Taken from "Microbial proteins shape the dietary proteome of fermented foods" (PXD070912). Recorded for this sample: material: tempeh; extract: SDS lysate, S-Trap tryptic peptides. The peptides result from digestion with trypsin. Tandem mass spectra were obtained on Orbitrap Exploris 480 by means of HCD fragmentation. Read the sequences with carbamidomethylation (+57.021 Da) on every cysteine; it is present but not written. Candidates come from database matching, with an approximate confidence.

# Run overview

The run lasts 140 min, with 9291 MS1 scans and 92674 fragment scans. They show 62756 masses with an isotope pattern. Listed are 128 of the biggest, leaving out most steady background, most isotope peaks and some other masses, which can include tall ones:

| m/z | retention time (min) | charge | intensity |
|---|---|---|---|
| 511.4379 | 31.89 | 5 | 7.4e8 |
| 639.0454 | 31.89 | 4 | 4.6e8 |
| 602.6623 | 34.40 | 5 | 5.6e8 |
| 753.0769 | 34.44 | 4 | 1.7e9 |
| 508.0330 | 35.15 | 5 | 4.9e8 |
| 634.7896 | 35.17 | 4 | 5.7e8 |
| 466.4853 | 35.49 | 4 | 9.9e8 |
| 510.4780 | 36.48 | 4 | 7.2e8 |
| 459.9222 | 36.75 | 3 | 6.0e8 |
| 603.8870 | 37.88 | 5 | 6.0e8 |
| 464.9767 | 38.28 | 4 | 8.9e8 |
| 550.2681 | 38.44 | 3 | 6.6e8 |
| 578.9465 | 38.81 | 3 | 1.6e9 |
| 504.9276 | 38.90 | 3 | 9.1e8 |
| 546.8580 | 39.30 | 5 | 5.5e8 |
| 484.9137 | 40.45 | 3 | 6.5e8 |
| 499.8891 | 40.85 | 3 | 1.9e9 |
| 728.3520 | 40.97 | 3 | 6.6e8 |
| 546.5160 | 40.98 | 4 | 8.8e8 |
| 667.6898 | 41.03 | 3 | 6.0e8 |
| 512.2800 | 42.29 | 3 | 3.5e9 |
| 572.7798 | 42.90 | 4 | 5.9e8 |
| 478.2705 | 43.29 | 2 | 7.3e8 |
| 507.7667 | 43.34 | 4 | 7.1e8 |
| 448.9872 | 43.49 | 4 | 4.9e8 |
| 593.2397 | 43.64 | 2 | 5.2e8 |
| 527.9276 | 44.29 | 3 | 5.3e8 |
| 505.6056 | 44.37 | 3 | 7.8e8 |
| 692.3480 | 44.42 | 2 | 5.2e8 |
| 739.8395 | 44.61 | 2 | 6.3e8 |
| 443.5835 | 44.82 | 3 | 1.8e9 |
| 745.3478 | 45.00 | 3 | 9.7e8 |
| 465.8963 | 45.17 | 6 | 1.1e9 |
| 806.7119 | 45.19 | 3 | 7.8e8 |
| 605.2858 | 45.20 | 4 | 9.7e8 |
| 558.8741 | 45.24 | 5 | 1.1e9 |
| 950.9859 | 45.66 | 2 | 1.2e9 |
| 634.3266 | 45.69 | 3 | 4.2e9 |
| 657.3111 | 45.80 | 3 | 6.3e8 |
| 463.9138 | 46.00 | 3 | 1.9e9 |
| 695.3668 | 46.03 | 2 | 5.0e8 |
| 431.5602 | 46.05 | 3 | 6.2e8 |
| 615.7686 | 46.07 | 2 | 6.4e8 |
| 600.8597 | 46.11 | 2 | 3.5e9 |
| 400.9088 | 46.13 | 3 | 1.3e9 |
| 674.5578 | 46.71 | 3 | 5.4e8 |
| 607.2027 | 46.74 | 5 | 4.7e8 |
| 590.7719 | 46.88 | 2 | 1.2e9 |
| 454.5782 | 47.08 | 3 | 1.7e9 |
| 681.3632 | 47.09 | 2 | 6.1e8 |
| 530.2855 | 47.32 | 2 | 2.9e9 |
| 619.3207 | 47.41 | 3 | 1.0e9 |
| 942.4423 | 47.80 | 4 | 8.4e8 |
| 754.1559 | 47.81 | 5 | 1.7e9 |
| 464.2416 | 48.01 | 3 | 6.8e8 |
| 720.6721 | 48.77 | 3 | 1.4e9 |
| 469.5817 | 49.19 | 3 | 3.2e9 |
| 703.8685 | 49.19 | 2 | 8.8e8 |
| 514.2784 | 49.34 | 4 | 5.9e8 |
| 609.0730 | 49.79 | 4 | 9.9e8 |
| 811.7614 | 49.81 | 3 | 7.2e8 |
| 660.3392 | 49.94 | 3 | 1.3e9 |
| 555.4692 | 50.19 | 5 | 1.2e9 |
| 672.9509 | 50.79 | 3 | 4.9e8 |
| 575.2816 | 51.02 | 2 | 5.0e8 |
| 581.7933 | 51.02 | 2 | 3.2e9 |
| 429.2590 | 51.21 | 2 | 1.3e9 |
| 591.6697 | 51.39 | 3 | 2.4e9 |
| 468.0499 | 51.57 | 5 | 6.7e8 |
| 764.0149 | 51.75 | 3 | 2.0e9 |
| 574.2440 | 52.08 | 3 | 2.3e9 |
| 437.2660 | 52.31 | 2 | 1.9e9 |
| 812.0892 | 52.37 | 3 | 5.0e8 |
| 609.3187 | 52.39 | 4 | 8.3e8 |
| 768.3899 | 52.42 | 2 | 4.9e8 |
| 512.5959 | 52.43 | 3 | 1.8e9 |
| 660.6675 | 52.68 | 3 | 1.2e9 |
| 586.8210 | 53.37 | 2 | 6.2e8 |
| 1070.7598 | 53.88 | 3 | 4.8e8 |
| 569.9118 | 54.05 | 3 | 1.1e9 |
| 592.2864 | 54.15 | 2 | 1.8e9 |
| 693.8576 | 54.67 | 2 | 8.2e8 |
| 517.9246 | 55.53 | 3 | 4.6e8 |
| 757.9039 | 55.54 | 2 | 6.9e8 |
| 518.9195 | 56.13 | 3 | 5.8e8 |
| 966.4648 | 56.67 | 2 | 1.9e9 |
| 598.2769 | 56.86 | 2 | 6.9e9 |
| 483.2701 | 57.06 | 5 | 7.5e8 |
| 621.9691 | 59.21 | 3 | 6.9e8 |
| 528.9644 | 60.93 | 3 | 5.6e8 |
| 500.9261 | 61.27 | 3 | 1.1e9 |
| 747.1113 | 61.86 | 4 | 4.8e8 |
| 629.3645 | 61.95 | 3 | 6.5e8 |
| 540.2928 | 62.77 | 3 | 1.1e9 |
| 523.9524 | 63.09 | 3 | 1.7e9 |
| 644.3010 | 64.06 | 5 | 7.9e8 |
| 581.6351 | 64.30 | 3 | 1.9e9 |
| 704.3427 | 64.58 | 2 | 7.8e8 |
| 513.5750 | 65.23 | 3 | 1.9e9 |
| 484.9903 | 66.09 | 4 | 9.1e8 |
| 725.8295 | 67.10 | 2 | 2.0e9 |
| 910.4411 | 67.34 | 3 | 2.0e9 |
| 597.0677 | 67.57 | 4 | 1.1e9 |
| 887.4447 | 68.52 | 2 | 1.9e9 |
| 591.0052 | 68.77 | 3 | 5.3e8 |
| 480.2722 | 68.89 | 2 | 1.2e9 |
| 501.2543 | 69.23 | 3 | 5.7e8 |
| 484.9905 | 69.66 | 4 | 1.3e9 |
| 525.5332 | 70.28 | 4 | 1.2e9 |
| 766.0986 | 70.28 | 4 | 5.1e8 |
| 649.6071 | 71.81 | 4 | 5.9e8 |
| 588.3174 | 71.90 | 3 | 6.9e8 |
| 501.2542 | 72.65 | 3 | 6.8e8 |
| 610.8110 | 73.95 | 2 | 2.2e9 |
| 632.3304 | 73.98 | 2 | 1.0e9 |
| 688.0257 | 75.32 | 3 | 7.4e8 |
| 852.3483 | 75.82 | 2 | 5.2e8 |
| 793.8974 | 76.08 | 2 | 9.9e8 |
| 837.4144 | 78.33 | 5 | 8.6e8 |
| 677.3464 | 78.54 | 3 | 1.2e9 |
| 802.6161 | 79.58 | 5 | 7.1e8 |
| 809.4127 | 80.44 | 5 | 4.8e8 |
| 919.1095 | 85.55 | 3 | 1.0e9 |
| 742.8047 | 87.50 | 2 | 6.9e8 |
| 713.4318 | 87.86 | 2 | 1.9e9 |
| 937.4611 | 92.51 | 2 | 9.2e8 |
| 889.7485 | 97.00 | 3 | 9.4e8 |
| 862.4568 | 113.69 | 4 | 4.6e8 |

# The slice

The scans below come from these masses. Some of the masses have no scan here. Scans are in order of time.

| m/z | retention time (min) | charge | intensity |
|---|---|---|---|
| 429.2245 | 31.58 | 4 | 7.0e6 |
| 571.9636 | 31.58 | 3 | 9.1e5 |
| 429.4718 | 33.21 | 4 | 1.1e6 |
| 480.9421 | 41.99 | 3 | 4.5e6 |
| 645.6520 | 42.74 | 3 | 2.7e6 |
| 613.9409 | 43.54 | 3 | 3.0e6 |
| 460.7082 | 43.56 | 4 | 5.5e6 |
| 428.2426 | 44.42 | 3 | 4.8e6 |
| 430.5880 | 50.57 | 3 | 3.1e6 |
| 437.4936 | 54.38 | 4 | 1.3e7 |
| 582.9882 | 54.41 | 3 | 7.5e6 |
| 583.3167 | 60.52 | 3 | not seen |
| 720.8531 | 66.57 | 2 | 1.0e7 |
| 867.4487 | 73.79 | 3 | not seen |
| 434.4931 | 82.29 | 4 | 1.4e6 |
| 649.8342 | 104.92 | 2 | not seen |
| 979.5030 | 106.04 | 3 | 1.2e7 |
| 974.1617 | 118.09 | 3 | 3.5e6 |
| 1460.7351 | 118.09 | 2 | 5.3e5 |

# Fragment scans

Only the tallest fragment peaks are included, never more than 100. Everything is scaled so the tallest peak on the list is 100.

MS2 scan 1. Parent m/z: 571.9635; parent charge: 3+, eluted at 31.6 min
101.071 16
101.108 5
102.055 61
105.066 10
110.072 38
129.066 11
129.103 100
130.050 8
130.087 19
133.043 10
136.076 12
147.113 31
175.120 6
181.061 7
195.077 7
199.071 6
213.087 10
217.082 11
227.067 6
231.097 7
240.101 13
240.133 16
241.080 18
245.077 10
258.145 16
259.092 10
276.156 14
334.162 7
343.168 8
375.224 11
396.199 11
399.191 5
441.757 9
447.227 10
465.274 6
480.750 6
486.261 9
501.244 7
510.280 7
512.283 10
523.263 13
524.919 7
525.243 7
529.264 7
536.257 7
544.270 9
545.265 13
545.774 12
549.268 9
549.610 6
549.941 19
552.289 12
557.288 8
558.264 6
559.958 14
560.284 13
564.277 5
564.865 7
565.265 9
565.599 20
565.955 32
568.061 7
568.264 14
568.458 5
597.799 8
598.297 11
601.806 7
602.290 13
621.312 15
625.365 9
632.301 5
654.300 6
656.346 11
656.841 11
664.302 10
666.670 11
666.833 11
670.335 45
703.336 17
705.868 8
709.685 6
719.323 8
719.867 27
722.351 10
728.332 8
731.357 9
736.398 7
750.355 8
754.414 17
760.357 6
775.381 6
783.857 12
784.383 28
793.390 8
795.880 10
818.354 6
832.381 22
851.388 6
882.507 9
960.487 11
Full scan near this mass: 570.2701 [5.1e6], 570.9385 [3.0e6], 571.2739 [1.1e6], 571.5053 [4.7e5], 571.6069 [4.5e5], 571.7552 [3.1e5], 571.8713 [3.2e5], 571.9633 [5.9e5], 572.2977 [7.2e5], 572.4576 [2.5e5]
Peak identities: 101.108 imm(K), 102.055 imm(E), 110.072 imm(H), 129.103 y1-H2O, 130.087 y1-NH3, 147.113 y1, 258.145 y2-H2O, 276.156 y2, 343.168 b6-H2O^2, 375.224 y3, 441.757 y7^2, 501.244 b4, 512.283 y4, 536.257 b9-H2O^2, 545.265 b9^2, 601.806 b10^2, 602.290 b5, 625.365 y5, 670.335 b11^2, 703.336 b6, 705.868 y12-H2O^2, 719.867 b12^2, 736.398 y6-H2O, 754.414 y6, 775.381 b13-H2O^2, 784.383 b13^2, 832.381 b7, 882.507 y7
Best match: RENTTTEKEIHVEK
Confidence: 99%

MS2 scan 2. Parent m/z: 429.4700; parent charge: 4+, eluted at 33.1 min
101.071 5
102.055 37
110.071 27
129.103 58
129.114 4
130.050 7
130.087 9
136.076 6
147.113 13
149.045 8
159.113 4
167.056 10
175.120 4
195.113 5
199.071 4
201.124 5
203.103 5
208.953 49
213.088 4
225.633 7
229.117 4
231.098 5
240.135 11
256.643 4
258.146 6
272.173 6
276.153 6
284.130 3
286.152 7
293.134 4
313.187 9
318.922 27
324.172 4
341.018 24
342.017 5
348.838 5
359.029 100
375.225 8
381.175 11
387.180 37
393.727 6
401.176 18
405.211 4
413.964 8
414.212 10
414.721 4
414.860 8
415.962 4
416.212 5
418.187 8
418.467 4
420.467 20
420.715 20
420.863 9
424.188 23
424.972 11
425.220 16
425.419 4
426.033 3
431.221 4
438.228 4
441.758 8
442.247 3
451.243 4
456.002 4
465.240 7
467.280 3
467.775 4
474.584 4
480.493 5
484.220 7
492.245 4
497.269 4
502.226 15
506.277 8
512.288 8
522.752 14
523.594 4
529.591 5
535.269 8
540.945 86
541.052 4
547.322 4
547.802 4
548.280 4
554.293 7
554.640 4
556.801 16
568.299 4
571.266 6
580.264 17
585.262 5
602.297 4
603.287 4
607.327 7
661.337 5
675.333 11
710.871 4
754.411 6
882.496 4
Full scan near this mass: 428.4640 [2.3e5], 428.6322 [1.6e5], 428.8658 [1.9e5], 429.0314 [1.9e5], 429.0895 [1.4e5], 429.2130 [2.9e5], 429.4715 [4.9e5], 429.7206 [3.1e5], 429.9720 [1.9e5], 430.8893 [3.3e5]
Against scan 1, the neutral mass is about 0.98 Da heavier. Recurring here: that scan's y1, y2, y3, y4, y6, y7 and y7^2. Shifted by that mass, divided by the ion's charge: scan 1's b4 to 502.226, b10^2 to 602.297.
Peak identities: 102.055 imm(E), 110.071 imm(H), 129.103 y1-H2O, 129.114 a1, 130.087 y1-NH3, 147.113 y1, 256.643 y4^2, 258.146 y2-H2O, 276.153 y2, 286.152 b2, 293.134 b5-H2O^2, 313.187 y5^2, 375.225 y3, 401.176 b3, 424.972 precursor-H2O^4, 425.220 precursor-NH3^4, 441.758 y7^2, 484.220 b4-H2O, 497.269 y8-H2O^2, 502.226 b4, 506.277 y8^2, 512.288 y4, 523.594 b13^3, 547.802 y9-H2O^2, 556.801 y9^2, 585.262 b5-H2O, 602.297 b10^2, 607.327 y10^2, 754.411 y6, 882.496 y7
Best match: REN[+0.9840]TTTEKEIHVEK
Confidence: 99%

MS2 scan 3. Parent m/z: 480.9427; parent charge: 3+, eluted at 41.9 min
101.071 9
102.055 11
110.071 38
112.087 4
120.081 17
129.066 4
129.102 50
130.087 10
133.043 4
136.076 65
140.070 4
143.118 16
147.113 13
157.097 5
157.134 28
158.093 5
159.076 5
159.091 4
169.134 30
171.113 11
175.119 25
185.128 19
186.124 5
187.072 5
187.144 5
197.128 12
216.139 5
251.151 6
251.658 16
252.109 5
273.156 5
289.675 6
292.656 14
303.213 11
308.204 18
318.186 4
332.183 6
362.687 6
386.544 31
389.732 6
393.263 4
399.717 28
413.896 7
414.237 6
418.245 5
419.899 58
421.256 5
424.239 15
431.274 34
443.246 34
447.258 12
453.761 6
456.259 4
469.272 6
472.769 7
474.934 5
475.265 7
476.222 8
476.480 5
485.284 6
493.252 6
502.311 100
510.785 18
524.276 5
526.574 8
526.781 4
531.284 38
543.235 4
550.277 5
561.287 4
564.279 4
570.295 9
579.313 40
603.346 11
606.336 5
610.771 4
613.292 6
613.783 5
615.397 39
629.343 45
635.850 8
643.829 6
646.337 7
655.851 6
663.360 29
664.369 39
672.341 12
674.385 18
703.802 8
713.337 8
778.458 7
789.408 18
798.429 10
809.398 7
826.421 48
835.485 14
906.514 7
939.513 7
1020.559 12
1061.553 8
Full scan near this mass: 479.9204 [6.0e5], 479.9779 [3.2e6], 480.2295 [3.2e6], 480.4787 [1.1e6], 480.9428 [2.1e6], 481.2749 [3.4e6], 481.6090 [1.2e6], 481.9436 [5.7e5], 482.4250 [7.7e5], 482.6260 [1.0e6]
Peak identities: 101.071 imm(Q), 110.071 imm(H), 112.087 imm(R-NH3), 129.066 internal AG, 136.076 imm(Y), 143.118 a2, 157.134 internal LA-CO, 158.093 y1-NH3, 171.113 b2, 175.119 y1, 185.128 internal LA, 216.139 y3^2, 251.151 internal LH, 251.658 y4^2, 252.109 internal HN, 303.213 y2, 308.204 y5^2, 332.183 b7^2, 386.544 y10^3, 389.732 y6^2, 393.263 a4, 418.245 y7^2, 421.256 b4, 424.239 y11^3, 431.274 y3, 443.246 y12^3, 453.761 y8^2, 474.934 precursor-H2O^3, 475.265 precursor-NH3^3, 485.284 y4-NH3, 502.311 y4, 510.785 y9^2, 561.287 b11-NH3^2, 579.313 y10^2, 606.336 b6, 615.397 y5, 635.850 y11^2, 646.337 b7-NH3, 655.851 y12-NH3^2, 663.360 b7, 664.369 y12^2, 778.458 y6, 798.429 a8, 809.398 b8-NH3, 826.421 b8, 835.485 y7, 906.514 y8, 939.513 b9, 1020.559 y9
Best match: LGLHNAGYLAQKR
Confidence: 99%

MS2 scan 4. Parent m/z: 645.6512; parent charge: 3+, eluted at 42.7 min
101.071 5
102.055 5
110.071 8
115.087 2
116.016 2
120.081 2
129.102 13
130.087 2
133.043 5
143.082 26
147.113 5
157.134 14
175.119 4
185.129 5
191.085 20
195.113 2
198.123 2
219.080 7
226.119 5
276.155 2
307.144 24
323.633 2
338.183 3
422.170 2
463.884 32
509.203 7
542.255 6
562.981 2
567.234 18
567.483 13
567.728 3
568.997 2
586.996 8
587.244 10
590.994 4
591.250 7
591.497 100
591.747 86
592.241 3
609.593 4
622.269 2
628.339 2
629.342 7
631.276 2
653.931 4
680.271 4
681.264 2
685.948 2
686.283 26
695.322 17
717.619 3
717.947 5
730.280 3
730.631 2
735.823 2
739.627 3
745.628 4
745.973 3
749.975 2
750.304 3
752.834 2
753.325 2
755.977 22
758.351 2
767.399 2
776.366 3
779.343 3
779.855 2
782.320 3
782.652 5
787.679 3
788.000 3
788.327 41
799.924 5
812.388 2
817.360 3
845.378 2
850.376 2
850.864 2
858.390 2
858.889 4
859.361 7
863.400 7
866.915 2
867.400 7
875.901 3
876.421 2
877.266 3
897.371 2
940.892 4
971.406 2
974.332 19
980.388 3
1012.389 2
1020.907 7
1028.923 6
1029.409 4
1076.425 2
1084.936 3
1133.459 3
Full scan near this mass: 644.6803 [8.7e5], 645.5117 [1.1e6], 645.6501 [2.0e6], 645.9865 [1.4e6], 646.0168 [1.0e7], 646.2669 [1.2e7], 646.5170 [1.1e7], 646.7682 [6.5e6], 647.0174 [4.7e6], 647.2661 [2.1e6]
Peak identities: 101.071 imm(Q), 102.055 imm(E), 129.102 y1-H2O, 130.087 y1-NH3, 147.113 y1, 157.134 a2, 185.129 b2, 276.155 y2, 758.351 y6-H2O, 776.366 y6, 845.378 y7-H2O, 863.400 y7, 866.915 y14-H2O^2, 867.400 y14-NH3^2, 875.901 y14^2
Best match: ALQKIM[+15.9949]ENQSEELEEK
Confidence: 90%

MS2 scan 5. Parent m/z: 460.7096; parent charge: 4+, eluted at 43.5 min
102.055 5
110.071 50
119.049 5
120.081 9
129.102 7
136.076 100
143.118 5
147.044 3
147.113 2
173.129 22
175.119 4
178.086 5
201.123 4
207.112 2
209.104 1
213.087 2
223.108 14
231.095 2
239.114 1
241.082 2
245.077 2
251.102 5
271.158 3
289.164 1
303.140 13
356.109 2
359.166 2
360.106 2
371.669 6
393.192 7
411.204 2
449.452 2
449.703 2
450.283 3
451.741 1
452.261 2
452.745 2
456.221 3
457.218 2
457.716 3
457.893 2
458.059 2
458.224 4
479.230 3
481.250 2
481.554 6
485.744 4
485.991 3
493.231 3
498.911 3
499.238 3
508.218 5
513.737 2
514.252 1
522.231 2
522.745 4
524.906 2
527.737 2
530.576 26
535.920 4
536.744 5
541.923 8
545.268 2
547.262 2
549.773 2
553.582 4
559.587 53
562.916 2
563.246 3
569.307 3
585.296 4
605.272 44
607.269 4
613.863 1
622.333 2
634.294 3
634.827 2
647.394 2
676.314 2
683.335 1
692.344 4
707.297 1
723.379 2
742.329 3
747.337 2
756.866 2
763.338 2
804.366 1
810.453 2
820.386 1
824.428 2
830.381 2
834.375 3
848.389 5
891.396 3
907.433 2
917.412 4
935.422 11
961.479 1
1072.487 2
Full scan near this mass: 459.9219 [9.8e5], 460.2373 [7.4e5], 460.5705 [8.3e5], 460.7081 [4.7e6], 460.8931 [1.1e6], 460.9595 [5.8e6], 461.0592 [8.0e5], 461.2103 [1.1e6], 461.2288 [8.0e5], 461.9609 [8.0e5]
Peak identities: 102.055 imm(E), 110.071 imm(H), 120.081 imm(F), 136.076 imm(Y), 175.119 y1, 213.087 internal PD, 223.108 a2, 239.114 internal TH, 245.077 internal DE, 251.102 b2, 303.140 y5^2, 371.669 y6^2, 393.192 y3, 457.716 y8^2, 481.554 y13^3, 508.218 y4, 522.231 y9^2, 530.576 y14^3, 559.587 y15^3, 605.272 y5, 742.329 y6
Best match: YSFGRADEATHPDSMR
Confidence: 99%
Looks chimeric with: SLEEDVAHHTTGDFRK, charge 4, m/z 461.23; its peaks: 147.113 y1, 201.123 b2, 450.283 y3, 622.333 y5, 723.379 y6, 824.428 y7

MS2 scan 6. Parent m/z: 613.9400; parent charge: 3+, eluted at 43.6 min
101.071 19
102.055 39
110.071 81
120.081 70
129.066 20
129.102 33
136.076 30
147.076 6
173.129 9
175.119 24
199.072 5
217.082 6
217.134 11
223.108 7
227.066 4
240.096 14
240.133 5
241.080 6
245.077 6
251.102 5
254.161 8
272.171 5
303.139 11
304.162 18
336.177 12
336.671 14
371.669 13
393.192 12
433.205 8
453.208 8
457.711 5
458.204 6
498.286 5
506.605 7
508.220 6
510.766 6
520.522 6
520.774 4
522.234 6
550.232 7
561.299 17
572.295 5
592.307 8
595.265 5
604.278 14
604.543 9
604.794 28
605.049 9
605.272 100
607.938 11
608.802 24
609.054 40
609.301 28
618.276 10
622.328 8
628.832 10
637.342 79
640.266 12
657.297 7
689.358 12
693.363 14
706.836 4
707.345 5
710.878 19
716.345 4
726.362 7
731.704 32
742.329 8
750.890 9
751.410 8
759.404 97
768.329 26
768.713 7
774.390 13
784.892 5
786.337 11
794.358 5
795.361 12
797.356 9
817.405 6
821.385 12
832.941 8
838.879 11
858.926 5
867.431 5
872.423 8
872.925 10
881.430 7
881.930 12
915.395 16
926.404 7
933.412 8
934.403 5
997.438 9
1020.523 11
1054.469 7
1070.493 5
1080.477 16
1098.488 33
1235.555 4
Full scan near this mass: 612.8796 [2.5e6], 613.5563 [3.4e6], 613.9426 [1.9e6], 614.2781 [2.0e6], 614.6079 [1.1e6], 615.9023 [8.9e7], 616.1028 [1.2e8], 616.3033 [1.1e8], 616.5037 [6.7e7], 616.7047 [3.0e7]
The same neutral mass as scan 5, in a different charge state and at about the same time. The peaks in common include that scan's y3, y4, y5, y5^2, y6, y6^2, y8^2 and y9^2.
Peak identities: 102.055 imm(E), 110.071 imm(H), 120.081 imm(F), 136.076 imm(Y), 175.119 y1, 223.108 a2, 251.102 b2, 303.139 y5^2, 371.669 y6^2, 393.192 y3, 457.711 y8^2, 508.220 y4, 522.234 y9^2, 605.272 y5, 607.938 precursor-H2O^3, 618.276 b11^2, 742.329 y6, 795.361 y14^2, 797.356 b7, 838.879 y15^2, 926.404 b8, 997.438 b9, 1070.493 a10, 1080.477 b10-H2O, 1098.488 b10, 1235.555 b11
Best match: YSFGRADEATHPDSMR
Confidence: 99%

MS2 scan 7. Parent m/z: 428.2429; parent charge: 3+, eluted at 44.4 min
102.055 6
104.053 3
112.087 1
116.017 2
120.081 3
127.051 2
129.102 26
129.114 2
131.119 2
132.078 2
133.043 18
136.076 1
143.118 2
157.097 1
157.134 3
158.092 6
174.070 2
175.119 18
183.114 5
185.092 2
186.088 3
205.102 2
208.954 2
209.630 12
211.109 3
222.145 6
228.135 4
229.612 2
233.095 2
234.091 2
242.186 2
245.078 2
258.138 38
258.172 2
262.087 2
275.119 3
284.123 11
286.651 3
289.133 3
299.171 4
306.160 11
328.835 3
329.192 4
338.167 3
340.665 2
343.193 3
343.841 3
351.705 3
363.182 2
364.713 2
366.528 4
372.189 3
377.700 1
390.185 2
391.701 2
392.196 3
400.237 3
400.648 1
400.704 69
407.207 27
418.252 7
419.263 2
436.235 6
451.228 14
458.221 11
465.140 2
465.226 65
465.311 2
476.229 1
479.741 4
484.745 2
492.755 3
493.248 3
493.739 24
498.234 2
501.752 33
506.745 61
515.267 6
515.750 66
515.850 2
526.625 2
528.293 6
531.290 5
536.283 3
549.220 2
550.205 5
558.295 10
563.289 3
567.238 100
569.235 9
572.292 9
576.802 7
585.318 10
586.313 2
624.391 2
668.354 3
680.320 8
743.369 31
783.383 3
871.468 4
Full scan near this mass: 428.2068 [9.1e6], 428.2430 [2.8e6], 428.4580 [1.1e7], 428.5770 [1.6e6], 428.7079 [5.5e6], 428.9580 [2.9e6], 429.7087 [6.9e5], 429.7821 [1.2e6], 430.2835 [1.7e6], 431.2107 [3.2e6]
Peak identities: 102.055 imm(E), 112.087 imm(R-NH3), 129.114 imm(R), 211.109 b2-NH3, 228.135 b2, 299.171 b3, 363.182 y6-H2O^2, 372.189 y6^2, 436.235 y7^2, 528.293 y9^2, 531.290 y4, 576.802 y10-NH3^2, 585.318 y10^2, 743.369 y6, 871.468 y7
Best match: LNALKPDNRIE
Confidence: 70%
Close rivals: another sequence or form, 30%

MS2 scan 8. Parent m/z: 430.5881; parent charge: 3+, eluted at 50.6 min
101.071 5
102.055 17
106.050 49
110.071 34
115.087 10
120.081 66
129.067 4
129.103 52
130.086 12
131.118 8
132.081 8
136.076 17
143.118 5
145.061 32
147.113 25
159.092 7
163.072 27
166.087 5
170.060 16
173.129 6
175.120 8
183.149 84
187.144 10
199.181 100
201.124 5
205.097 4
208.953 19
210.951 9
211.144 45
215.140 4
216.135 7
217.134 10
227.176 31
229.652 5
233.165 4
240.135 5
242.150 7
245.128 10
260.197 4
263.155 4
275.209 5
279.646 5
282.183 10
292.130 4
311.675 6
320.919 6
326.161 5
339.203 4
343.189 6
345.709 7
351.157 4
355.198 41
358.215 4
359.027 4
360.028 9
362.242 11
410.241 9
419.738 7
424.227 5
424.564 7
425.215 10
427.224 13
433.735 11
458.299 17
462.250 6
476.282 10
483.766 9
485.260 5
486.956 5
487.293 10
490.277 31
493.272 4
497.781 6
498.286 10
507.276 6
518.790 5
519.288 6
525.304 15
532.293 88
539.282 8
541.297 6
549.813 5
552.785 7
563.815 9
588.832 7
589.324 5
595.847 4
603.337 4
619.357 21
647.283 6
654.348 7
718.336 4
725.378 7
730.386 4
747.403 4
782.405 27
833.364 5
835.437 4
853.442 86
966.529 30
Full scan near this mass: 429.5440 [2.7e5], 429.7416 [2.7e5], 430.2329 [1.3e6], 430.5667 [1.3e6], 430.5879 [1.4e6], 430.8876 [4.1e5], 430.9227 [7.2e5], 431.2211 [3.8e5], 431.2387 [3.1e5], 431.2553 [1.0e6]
Peak identities: 102.055 imm(E), 129.103 y1-H2O, 130.086 y1-NH3, 136.076 imm(Y), 147.113 y1, 199.181 a2, 227.176 b2, 242.150 internal LAG, 263.155 y4^2, 275.209 y2, 282.183 internal PLA, 339.203 internal PLAG, 355.198 y10^3, 362.242 y3, 410.241 internal PLAGA, 427.224 y8^2, 483.766 y9^2, 525.304 y4, 532.293 y10^2, 539.282 internal PLAGAE, 563.815 b11-NH3^2, 588.832 y11^2, 654.348 y5, 725.378 y6, 782.405 y7, 835.437 y8-H2O, 853.442 y8, 966.529 y9
Best match: ILPLAGAEYSKK
Confidence: 99%

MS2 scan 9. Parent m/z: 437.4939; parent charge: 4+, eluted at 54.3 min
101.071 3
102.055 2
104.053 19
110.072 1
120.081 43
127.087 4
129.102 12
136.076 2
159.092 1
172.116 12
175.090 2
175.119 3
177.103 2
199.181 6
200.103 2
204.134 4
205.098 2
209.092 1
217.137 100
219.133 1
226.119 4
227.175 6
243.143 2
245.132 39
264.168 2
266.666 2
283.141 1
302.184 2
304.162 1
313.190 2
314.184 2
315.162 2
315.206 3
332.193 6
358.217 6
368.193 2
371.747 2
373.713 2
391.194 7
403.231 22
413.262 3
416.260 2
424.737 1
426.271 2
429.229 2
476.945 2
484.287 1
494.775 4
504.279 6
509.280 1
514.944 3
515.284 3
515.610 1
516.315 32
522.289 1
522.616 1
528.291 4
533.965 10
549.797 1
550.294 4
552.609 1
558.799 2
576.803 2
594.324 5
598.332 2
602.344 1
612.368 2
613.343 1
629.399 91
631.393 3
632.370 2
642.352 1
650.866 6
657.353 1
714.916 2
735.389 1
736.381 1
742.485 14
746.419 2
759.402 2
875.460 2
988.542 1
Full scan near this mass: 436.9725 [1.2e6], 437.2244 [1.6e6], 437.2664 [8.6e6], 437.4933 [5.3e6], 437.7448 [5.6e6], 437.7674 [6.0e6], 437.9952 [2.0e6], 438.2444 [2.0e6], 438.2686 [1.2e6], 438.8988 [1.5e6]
Peak identities: 101.071 imm(Q), 102.055 imm(E), 120.081 imm(F), 175.119 y1, 177.103 a2, 205.098 b2, 304.162 y2, 313.190 internal LAQ, 373.713 y6^2, 391.194 y3, 426.271 internal LAQI, 429.229 b4-H2O, 476.945 y12^3, 494.775 y8^2, 504.279 y4, 533.965 y14^3, 549.797 y9-H2O^2, 550.294 y9-NH3^2, 558.799 y9^2, 594.324 y10^2, 613.343 b6-H2O, 632.370 y5, 642.352 y11-NH3^2, 650.866 y11^2, 714.916 y12^2, 746.419 y6, 875.460 y7, 988.542 y8
Best match: FGNKLAQIENKLSER
Confidence: 99%

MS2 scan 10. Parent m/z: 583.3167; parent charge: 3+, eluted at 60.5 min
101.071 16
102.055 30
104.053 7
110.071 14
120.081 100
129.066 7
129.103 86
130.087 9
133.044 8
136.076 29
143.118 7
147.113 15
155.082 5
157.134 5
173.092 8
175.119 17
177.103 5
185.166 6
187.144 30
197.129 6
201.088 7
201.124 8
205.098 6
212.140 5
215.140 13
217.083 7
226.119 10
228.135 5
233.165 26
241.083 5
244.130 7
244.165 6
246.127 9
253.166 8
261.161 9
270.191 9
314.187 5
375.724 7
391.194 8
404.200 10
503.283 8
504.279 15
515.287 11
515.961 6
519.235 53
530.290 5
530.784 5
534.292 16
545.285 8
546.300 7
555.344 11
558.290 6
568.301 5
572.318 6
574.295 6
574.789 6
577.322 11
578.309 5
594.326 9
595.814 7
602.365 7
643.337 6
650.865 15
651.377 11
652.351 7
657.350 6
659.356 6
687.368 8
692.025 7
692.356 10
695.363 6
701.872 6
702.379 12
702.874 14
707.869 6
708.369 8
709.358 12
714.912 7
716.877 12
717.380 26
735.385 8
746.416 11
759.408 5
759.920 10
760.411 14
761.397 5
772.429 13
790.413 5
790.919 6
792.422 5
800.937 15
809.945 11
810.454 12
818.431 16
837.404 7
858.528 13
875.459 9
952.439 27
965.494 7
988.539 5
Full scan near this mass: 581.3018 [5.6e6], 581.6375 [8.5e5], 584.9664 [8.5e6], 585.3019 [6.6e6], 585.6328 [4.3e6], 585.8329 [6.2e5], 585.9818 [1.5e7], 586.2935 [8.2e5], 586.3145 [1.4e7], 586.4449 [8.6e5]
Compared with scan 9, this peptide measures about 0.98 Da heavier. The peaks in common include that scan's y3, y4, y6, y7, y8, y10^2, y11^2 and y12^2. Shifted by that mass, divided by the ion's charge: that scan's y14^3 to 534.292.
Peak identities: 101.071 imm(Q), 102.055 imm(E), 120.081 imm(F), 175.119 y1, 177.103 a2, 205.098 b2, 244.130 y4-NH3^2, 391.194 y3, 504.279 y4, 515.287 y13^3, 534.292 y14^3, 594.326 y10^2, 650.865 y11^2, 714.912 y12^2, 746.416 y6, 772.429 y13^2, 792.422 y14-NH3^2, 800.937 y14^2, 875.459 y7, 988.539 y8
Best match: FGN[+0.9840]KLAQIENKLSER
Confidence: 99%

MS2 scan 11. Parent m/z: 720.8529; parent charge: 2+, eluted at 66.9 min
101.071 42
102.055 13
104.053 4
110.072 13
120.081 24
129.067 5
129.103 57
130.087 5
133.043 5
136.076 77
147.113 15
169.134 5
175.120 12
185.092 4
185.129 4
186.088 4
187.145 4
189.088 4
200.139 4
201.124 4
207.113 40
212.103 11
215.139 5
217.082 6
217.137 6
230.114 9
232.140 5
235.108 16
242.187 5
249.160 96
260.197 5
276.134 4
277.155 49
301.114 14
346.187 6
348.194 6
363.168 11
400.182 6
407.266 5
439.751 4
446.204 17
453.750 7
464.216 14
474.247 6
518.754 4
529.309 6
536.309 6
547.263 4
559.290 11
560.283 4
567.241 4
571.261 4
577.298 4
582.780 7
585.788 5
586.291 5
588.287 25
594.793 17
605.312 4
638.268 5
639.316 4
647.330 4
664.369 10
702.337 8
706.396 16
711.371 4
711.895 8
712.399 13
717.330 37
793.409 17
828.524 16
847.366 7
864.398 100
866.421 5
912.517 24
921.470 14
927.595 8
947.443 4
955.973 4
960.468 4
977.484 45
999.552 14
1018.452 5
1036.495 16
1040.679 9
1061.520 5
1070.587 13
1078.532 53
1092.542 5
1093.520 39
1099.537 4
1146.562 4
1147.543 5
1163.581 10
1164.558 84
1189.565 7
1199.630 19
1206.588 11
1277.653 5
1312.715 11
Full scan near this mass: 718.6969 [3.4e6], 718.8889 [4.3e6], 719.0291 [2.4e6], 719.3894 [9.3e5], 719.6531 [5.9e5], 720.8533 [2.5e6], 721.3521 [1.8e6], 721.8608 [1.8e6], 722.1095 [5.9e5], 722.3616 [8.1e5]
Peak identities: 101.071 imm(Q), 102.055 imm(E), 120.081 imm(F), 175.120 y1, 207.113 a2, 232.140 y2, 235.108 b2, 346.187 y3, 363.168 b3, 446.204 b4-H2O, 464.216 b4, 474.247 y4, 559.290 b5-H2O, 571.261 y5-NH3, 577.298 b5, 588.287 y5, 594.793 y10-H2O^2, 717.330 y6, 847.366 y7-NH3, 864.398 y7, 960.468 y8-NH3, 977.484 y8, 1078.532 y9, 1189.565 y10-NH3, 1206.588 y10
Best match: SFQTLFENQNGR
Confidence: 99%

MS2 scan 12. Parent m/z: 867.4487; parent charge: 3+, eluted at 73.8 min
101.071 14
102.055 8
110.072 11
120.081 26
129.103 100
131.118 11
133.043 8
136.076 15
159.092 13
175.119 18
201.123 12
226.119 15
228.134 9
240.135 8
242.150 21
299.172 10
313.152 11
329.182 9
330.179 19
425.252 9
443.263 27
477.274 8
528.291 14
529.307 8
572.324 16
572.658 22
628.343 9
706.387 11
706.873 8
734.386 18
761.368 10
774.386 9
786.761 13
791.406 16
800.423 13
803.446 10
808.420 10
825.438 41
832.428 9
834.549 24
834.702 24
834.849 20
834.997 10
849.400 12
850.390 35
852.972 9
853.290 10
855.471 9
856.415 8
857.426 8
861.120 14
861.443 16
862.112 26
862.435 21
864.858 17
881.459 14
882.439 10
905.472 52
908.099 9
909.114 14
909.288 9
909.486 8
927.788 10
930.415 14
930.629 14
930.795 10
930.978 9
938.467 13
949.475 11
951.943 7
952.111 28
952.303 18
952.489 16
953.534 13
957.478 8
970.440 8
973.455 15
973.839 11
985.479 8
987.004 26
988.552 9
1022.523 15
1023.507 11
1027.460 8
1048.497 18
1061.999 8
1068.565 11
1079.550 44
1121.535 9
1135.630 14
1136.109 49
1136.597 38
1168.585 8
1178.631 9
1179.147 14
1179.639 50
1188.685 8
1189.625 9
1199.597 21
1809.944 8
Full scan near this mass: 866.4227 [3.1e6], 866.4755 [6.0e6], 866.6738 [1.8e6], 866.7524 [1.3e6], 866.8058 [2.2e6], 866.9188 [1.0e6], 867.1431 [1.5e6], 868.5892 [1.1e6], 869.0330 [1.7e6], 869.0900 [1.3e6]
Peak identities: 136.076 imm(Y), 159.092 imm(W), 175.119 y1, 299.172 internal INA, 313.152 b3-NH3, 330.179 b3, 425.252 b4-H2O, 443.263 b4, 477.274 y8^2, 628.343 b6, 706.387 y12^2, 774.386 b7-NH3, 791.406 b7, 800.423 y21^3, 808.420 y7-NH3, 825.438 y7, 861.443 precursor-H2O^3, 905.472 y16^2, 953.534 y8, 957.478 b9-H2O, 985.479 b18-NH3^2, 987.004 y17^2, 1022.523 b19^2, 1068.565 y9, 1079.550 y19^2, 1199.597 y10, 1809.944 y16
Best match: SNKINAYPSVDLVMDKPNGPVWR
Confidence: 99%

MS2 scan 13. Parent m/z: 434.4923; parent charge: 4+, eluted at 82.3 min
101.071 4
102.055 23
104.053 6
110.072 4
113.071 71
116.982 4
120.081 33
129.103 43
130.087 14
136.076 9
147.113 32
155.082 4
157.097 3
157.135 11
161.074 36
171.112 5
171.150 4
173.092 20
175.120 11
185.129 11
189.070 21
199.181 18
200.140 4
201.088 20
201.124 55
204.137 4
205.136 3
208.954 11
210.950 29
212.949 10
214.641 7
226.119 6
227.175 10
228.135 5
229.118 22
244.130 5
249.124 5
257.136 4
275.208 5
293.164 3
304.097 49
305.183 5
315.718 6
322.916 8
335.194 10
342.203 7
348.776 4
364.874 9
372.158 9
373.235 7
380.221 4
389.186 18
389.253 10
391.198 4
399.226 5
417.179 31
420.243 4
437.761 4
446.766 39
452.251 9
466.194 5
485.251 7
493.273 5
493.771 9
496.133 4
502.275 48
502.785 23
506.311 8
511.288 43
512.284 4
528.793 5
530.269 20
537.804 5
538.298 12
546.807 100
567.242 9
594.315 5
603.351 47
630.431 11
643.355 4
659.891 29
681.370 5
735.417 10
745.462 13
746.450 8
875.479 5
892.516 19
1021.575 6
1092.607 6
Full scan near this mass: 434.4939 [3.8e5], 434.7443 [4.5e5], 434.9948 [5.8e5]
Peak identities: 102.055 imm(E), 104.053 imm(M), 120.081 imm(F), 129.103 y1-H2O, 130.087 y1-NH3, 147.113 y1, 157.135 internal LA-CO, 161.074 a2, 173.092 internal AE-CO, 185.129 internal LA, 189.070 b2, 199.181 internal LL-CO, 200.140 internal IN-CO, 201.088 internal AE, 201.124 internal DL-CO, 227.175 internal LL, 228.135 internal IN, 229.118 internal DL, 244.130 internal DK, 275.208 y2, 304.097 b3, 315.718 y5^2, 342.203 internal DLL, 364.874 y9^3, 373.235 y6^2, 389.186 a4, 389.253 y3, 391.198 internal FDK, 417.179 b4, 437.761 y7-H2O^2, 446.766 y7^2, 502.275 y8-H2O^2, 511.288 y8^2, 530.269 b5, 537.804 y9-H2O^2, 538.298 y9-NH3^2, 546.807 y9^2, 603.351 y10^2, 630.431 y5, 643.355 b6, 659.891 y11^2, 745.462 y6, 892.516 y7, 1021.575 y8, 1092.607 y9
Best match: GMDLLLAEFDKINKK
Confidence: 99%

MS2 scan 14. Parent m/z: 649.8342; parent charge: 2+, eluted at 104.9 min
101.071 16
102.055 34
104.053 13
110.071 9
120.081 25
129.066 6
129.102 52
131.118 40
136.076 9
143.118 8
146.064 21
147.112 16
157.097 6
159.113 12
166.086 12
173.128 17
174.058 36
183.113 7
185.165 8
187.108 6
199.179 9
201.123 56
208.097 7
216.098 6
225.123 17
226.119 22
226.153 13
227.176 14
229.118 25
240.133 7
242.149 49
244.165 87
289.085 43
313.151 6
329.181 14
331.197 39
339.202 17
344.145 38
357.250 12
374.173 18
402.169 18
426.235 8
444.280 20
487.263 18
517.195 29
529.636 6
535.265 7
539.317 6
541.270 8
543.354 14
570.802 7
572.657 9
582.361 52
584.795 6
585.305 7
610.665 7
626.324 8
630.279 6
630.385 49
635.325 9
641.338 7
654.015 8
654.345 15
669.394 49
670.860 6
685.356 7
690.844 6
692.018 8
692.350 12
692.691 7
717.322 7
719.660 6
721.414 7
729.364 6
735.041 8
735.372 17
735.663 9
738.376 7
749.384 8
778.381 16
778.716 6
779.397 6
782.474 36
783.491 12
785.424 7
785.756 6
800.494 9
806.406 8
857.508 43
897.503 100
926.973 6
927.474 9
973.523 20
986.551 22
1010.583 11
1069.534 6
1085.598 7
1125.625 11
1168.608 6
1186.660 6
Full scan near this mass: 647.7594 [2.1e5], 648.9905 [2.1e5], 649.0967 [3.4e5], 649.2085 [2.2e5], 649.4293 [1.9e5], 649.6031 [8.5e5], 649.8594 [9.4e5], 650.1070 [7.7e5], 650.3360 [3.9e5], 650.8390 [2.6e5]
Peak identities: 101.071 imm(Q), 104.053 imm(M), 129.102 y1-H2O, 146.064 a1, 147.112 y1, 174.058 b1, 226.153 y2-H2O, 244.165 y2, 289.085 b2, 313.151 internal SPQ, 339.202 internal PQL, 344.145 internal DID, 357.250 y3, 374.173 a3, 402.169 b3, 517.195 b4, 582.361 y5, 630.279 b5, 669.394 y6, 782.474 y7, 897.503 y8, 1010.583 y9
Best match: [+42.0106]-MDIDLSPQLPK
Confidence: 99%
Looks chimeric with: LQSPDDERKQIVTVEGGLSVISPK, charge 4, m/z 649.60; its peaks: 242.149 b2, 329.181 b3, 331.197 y3, 426.235 b4, 444.280 y4, 630.385 y6, 857.508 y9, 986.551 y10, 1186.660 y12

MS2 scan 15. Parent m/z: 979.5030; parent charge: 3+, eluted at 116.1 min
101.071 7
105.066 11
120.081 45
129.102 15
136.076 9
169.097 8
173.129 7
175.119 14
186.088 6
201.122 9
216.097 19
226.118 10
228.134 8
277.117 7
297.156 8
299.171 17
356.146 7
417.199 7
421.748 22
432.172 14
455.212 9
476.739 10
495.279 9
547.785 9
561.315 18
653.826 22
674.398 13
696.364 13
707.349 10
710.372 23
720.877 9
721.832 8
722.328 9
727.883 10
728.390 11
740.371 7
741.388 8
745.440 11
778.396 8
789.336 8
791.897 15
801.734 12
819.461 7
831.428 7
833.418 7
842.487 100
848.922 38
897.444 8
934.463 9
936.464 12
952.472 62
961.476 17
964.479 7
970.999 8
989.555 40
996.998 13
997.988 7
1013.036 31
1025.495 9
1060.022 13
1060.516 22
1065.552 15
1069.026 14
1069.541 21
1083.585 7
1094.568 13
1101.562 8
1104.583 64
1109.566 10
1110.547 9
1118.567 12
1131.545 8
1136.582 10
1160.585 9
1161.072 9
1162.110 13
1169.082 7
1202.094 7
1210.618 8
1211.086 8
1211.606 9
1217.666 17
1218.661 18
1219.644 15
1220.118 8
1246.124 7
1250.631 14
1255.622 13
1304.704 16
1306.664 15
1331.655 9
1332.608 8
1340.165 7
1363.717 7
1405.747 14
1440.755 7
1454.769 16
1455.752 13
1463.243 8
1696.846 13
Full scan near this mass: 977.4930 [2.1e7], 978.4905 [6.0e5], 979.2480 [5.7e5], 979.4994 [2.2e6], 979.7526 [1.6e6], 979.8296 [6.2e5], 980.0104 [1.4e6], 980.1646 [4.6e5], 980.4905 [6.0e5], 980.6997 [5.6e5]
Peak identities: 101.071 imm(Q), 216.097 b2, 299.171 y5^2, 432.172 b4, 476.739 y8^2, 789.336 b7, 934.463 y8-H2O, 952.472 y8, 1065.552 y9, 1131.545 b11, 1136.582 y10, 1250.631 y11, 1363.717 y12
Best match: TNDTPM[+15.9949]IGTLAGANSLLNALPEEVIQHT
Confidence: 85%
Close rivals: TNDTP[+15.9949]MIGTLAGANSLLNALPEEVIQHT, 5%
The fragments leave the site open.

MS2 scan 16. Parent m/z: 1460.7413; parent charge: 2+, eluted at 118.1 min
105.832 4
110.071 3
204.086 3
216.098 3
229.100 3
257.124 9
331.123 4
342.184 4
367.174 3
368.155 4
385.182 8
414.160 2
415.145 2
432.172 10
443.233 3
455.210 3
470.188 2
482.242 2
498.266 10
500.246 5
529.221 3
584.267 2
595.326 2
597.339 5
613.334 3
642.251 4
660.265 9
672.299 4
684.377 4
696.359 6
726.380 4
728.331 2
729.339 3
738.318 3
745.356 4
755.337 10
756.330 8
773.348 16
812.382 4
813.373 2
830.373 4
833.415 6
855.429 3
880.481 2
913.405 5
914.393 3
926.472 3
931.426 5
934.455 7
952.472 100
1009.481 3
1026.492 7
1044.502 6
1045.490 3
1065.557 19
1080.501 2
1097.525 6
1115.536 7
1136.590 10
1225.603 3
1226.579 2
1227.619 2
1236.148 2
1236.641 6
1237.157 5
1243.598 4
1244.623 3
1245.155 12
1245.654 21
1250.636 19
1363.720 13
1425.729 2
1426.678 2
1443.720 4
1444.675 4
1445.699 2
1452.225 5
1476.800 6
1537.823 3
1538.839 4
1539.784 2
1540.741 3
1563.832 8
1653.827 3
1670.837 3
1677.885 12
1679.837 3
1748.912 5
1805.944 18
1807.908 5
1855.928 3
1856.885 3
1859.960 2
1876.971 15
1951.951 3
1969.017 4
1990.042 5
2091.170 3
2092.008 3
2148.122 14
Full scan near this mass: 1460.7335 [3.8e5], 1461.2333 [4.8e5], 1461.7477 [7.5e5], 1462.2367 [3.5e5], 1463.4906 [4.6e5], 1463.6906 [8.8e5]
Against scan 15, this peptide measures about 16.02 Da lighter. Shared peaks include scan 15's b2, b4, y8, y9, y10, y11 and y12. Shifted by that mass: that scan's b11 to 1115.536.
Peak identities: 110.071 imm(H), 216.098 b2, 229.100 internal PM, 257.124 y2, 331.123 b3, 342.184 internal PMI, 367.174 y3-H2O, 368.155 y3-NH3, 385.182 y3, 414.160 b4-H2O, 415.145 b4-NH3, 432.172 b4, 443.233 internal TPMI, 455.210 internal PEEV, 498.266 y4, 529.221 b5, 597.339 y5, 613.334 internal PMIGTL, 642.251 b6-H2O, 660.265 b6, 696.359 internal PEEVIQ, 726.380 y6, 745.356 a7, 755.337 b7-H2O, 756.330 b7-NH3, 773.348 b7, 830.373 b8, 855.429 y7, 913.405 b9-H2O, 914.393 b9-NH3, 931.426 b9, 934.455 y8-H2O, 952.472 y8, 1026.492 b10-H2O, 1044.502 b10, 1065.557 y9, 1097.525 b11-H2O, 1115.536 b11, 1136.590 y10, 1226.579 b13-NH3, 1236.148 y24-H2O^2, 1236.641 y24-NH3^2, 1243.598 b13, 1245.155 y24^2, 1245.654 y24^2 13C, 1250.636 y11, 1363.720 y12, 1444.675 b15, 1452.225 precursor-NH3^2, 1476.800 y13, 1540.741 b16-NH3, 1563.832 y14, 1653.827 b17-NH3, 1670.837 b17, 1677.885 y15, 1748.912 y16, 1805.944 y17, 1855.928 b19, 1859.960 y18-NH3, 1876.971 y18, 1969.017 b20, 1990.042 y19, 2148.122 y21
Best match: TNDTPMIGTLAGANSLLNALPEEVIQHT
Confidence: 99%

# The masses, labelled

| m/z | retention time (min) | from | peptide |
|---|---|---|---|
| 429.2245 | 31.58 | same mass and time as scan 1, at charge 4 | RENTTTEKEIHVEK |
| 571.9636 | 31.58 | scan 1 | RENTTTEKEIHVEK |
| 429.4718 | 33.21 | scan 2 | REN[+0.9840]TTTEKEIHVEK |
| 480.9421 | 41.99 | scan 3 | LGLHNAGYLAQKR |
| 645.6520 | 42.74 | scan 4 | ALQKIM[+15.9949]ENQSEELEEK |
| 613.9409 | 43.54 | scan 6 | YSFGRADEATHPDSMR |
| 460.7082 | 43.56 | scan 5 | YSFGRADEATHPDSMR |
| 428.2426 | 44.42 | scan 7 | LNALKPDNRIE (uncertain) |
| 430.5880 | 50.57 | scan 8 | ILPLAGAEYSKK |
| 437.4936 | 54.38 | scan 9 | FGNKLAQIENKLSER |
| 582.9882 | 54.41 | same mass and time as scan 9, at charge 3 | FGNKLAQIENKLSER |
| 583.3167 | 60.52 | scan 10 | FGN[+0.9840]KLAQIENKLSER |
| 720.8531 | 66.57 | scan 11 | SFQTLFENQNGR |
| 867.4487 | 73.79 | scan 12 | SNKINAYPSVDLVMDKPNGPVWR |
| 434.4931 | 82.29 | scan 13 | GMDLLLAEFDKINKK |
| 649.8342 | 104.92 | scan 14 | [+42.0106]-MDIDLSPQLPK |
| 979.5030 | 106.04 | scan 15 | TNDTPM[+15.9949]IGTLAGANSLLNALPEEVIQHT (site uncertain) |
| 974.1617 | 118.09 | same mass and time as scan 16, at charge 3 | TNDTPMIGTLAGANSLLNALPEEVIQHT |
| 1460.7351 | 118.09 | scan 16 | TNDTPMIGTLAGANSLLNALPEEVIQHT |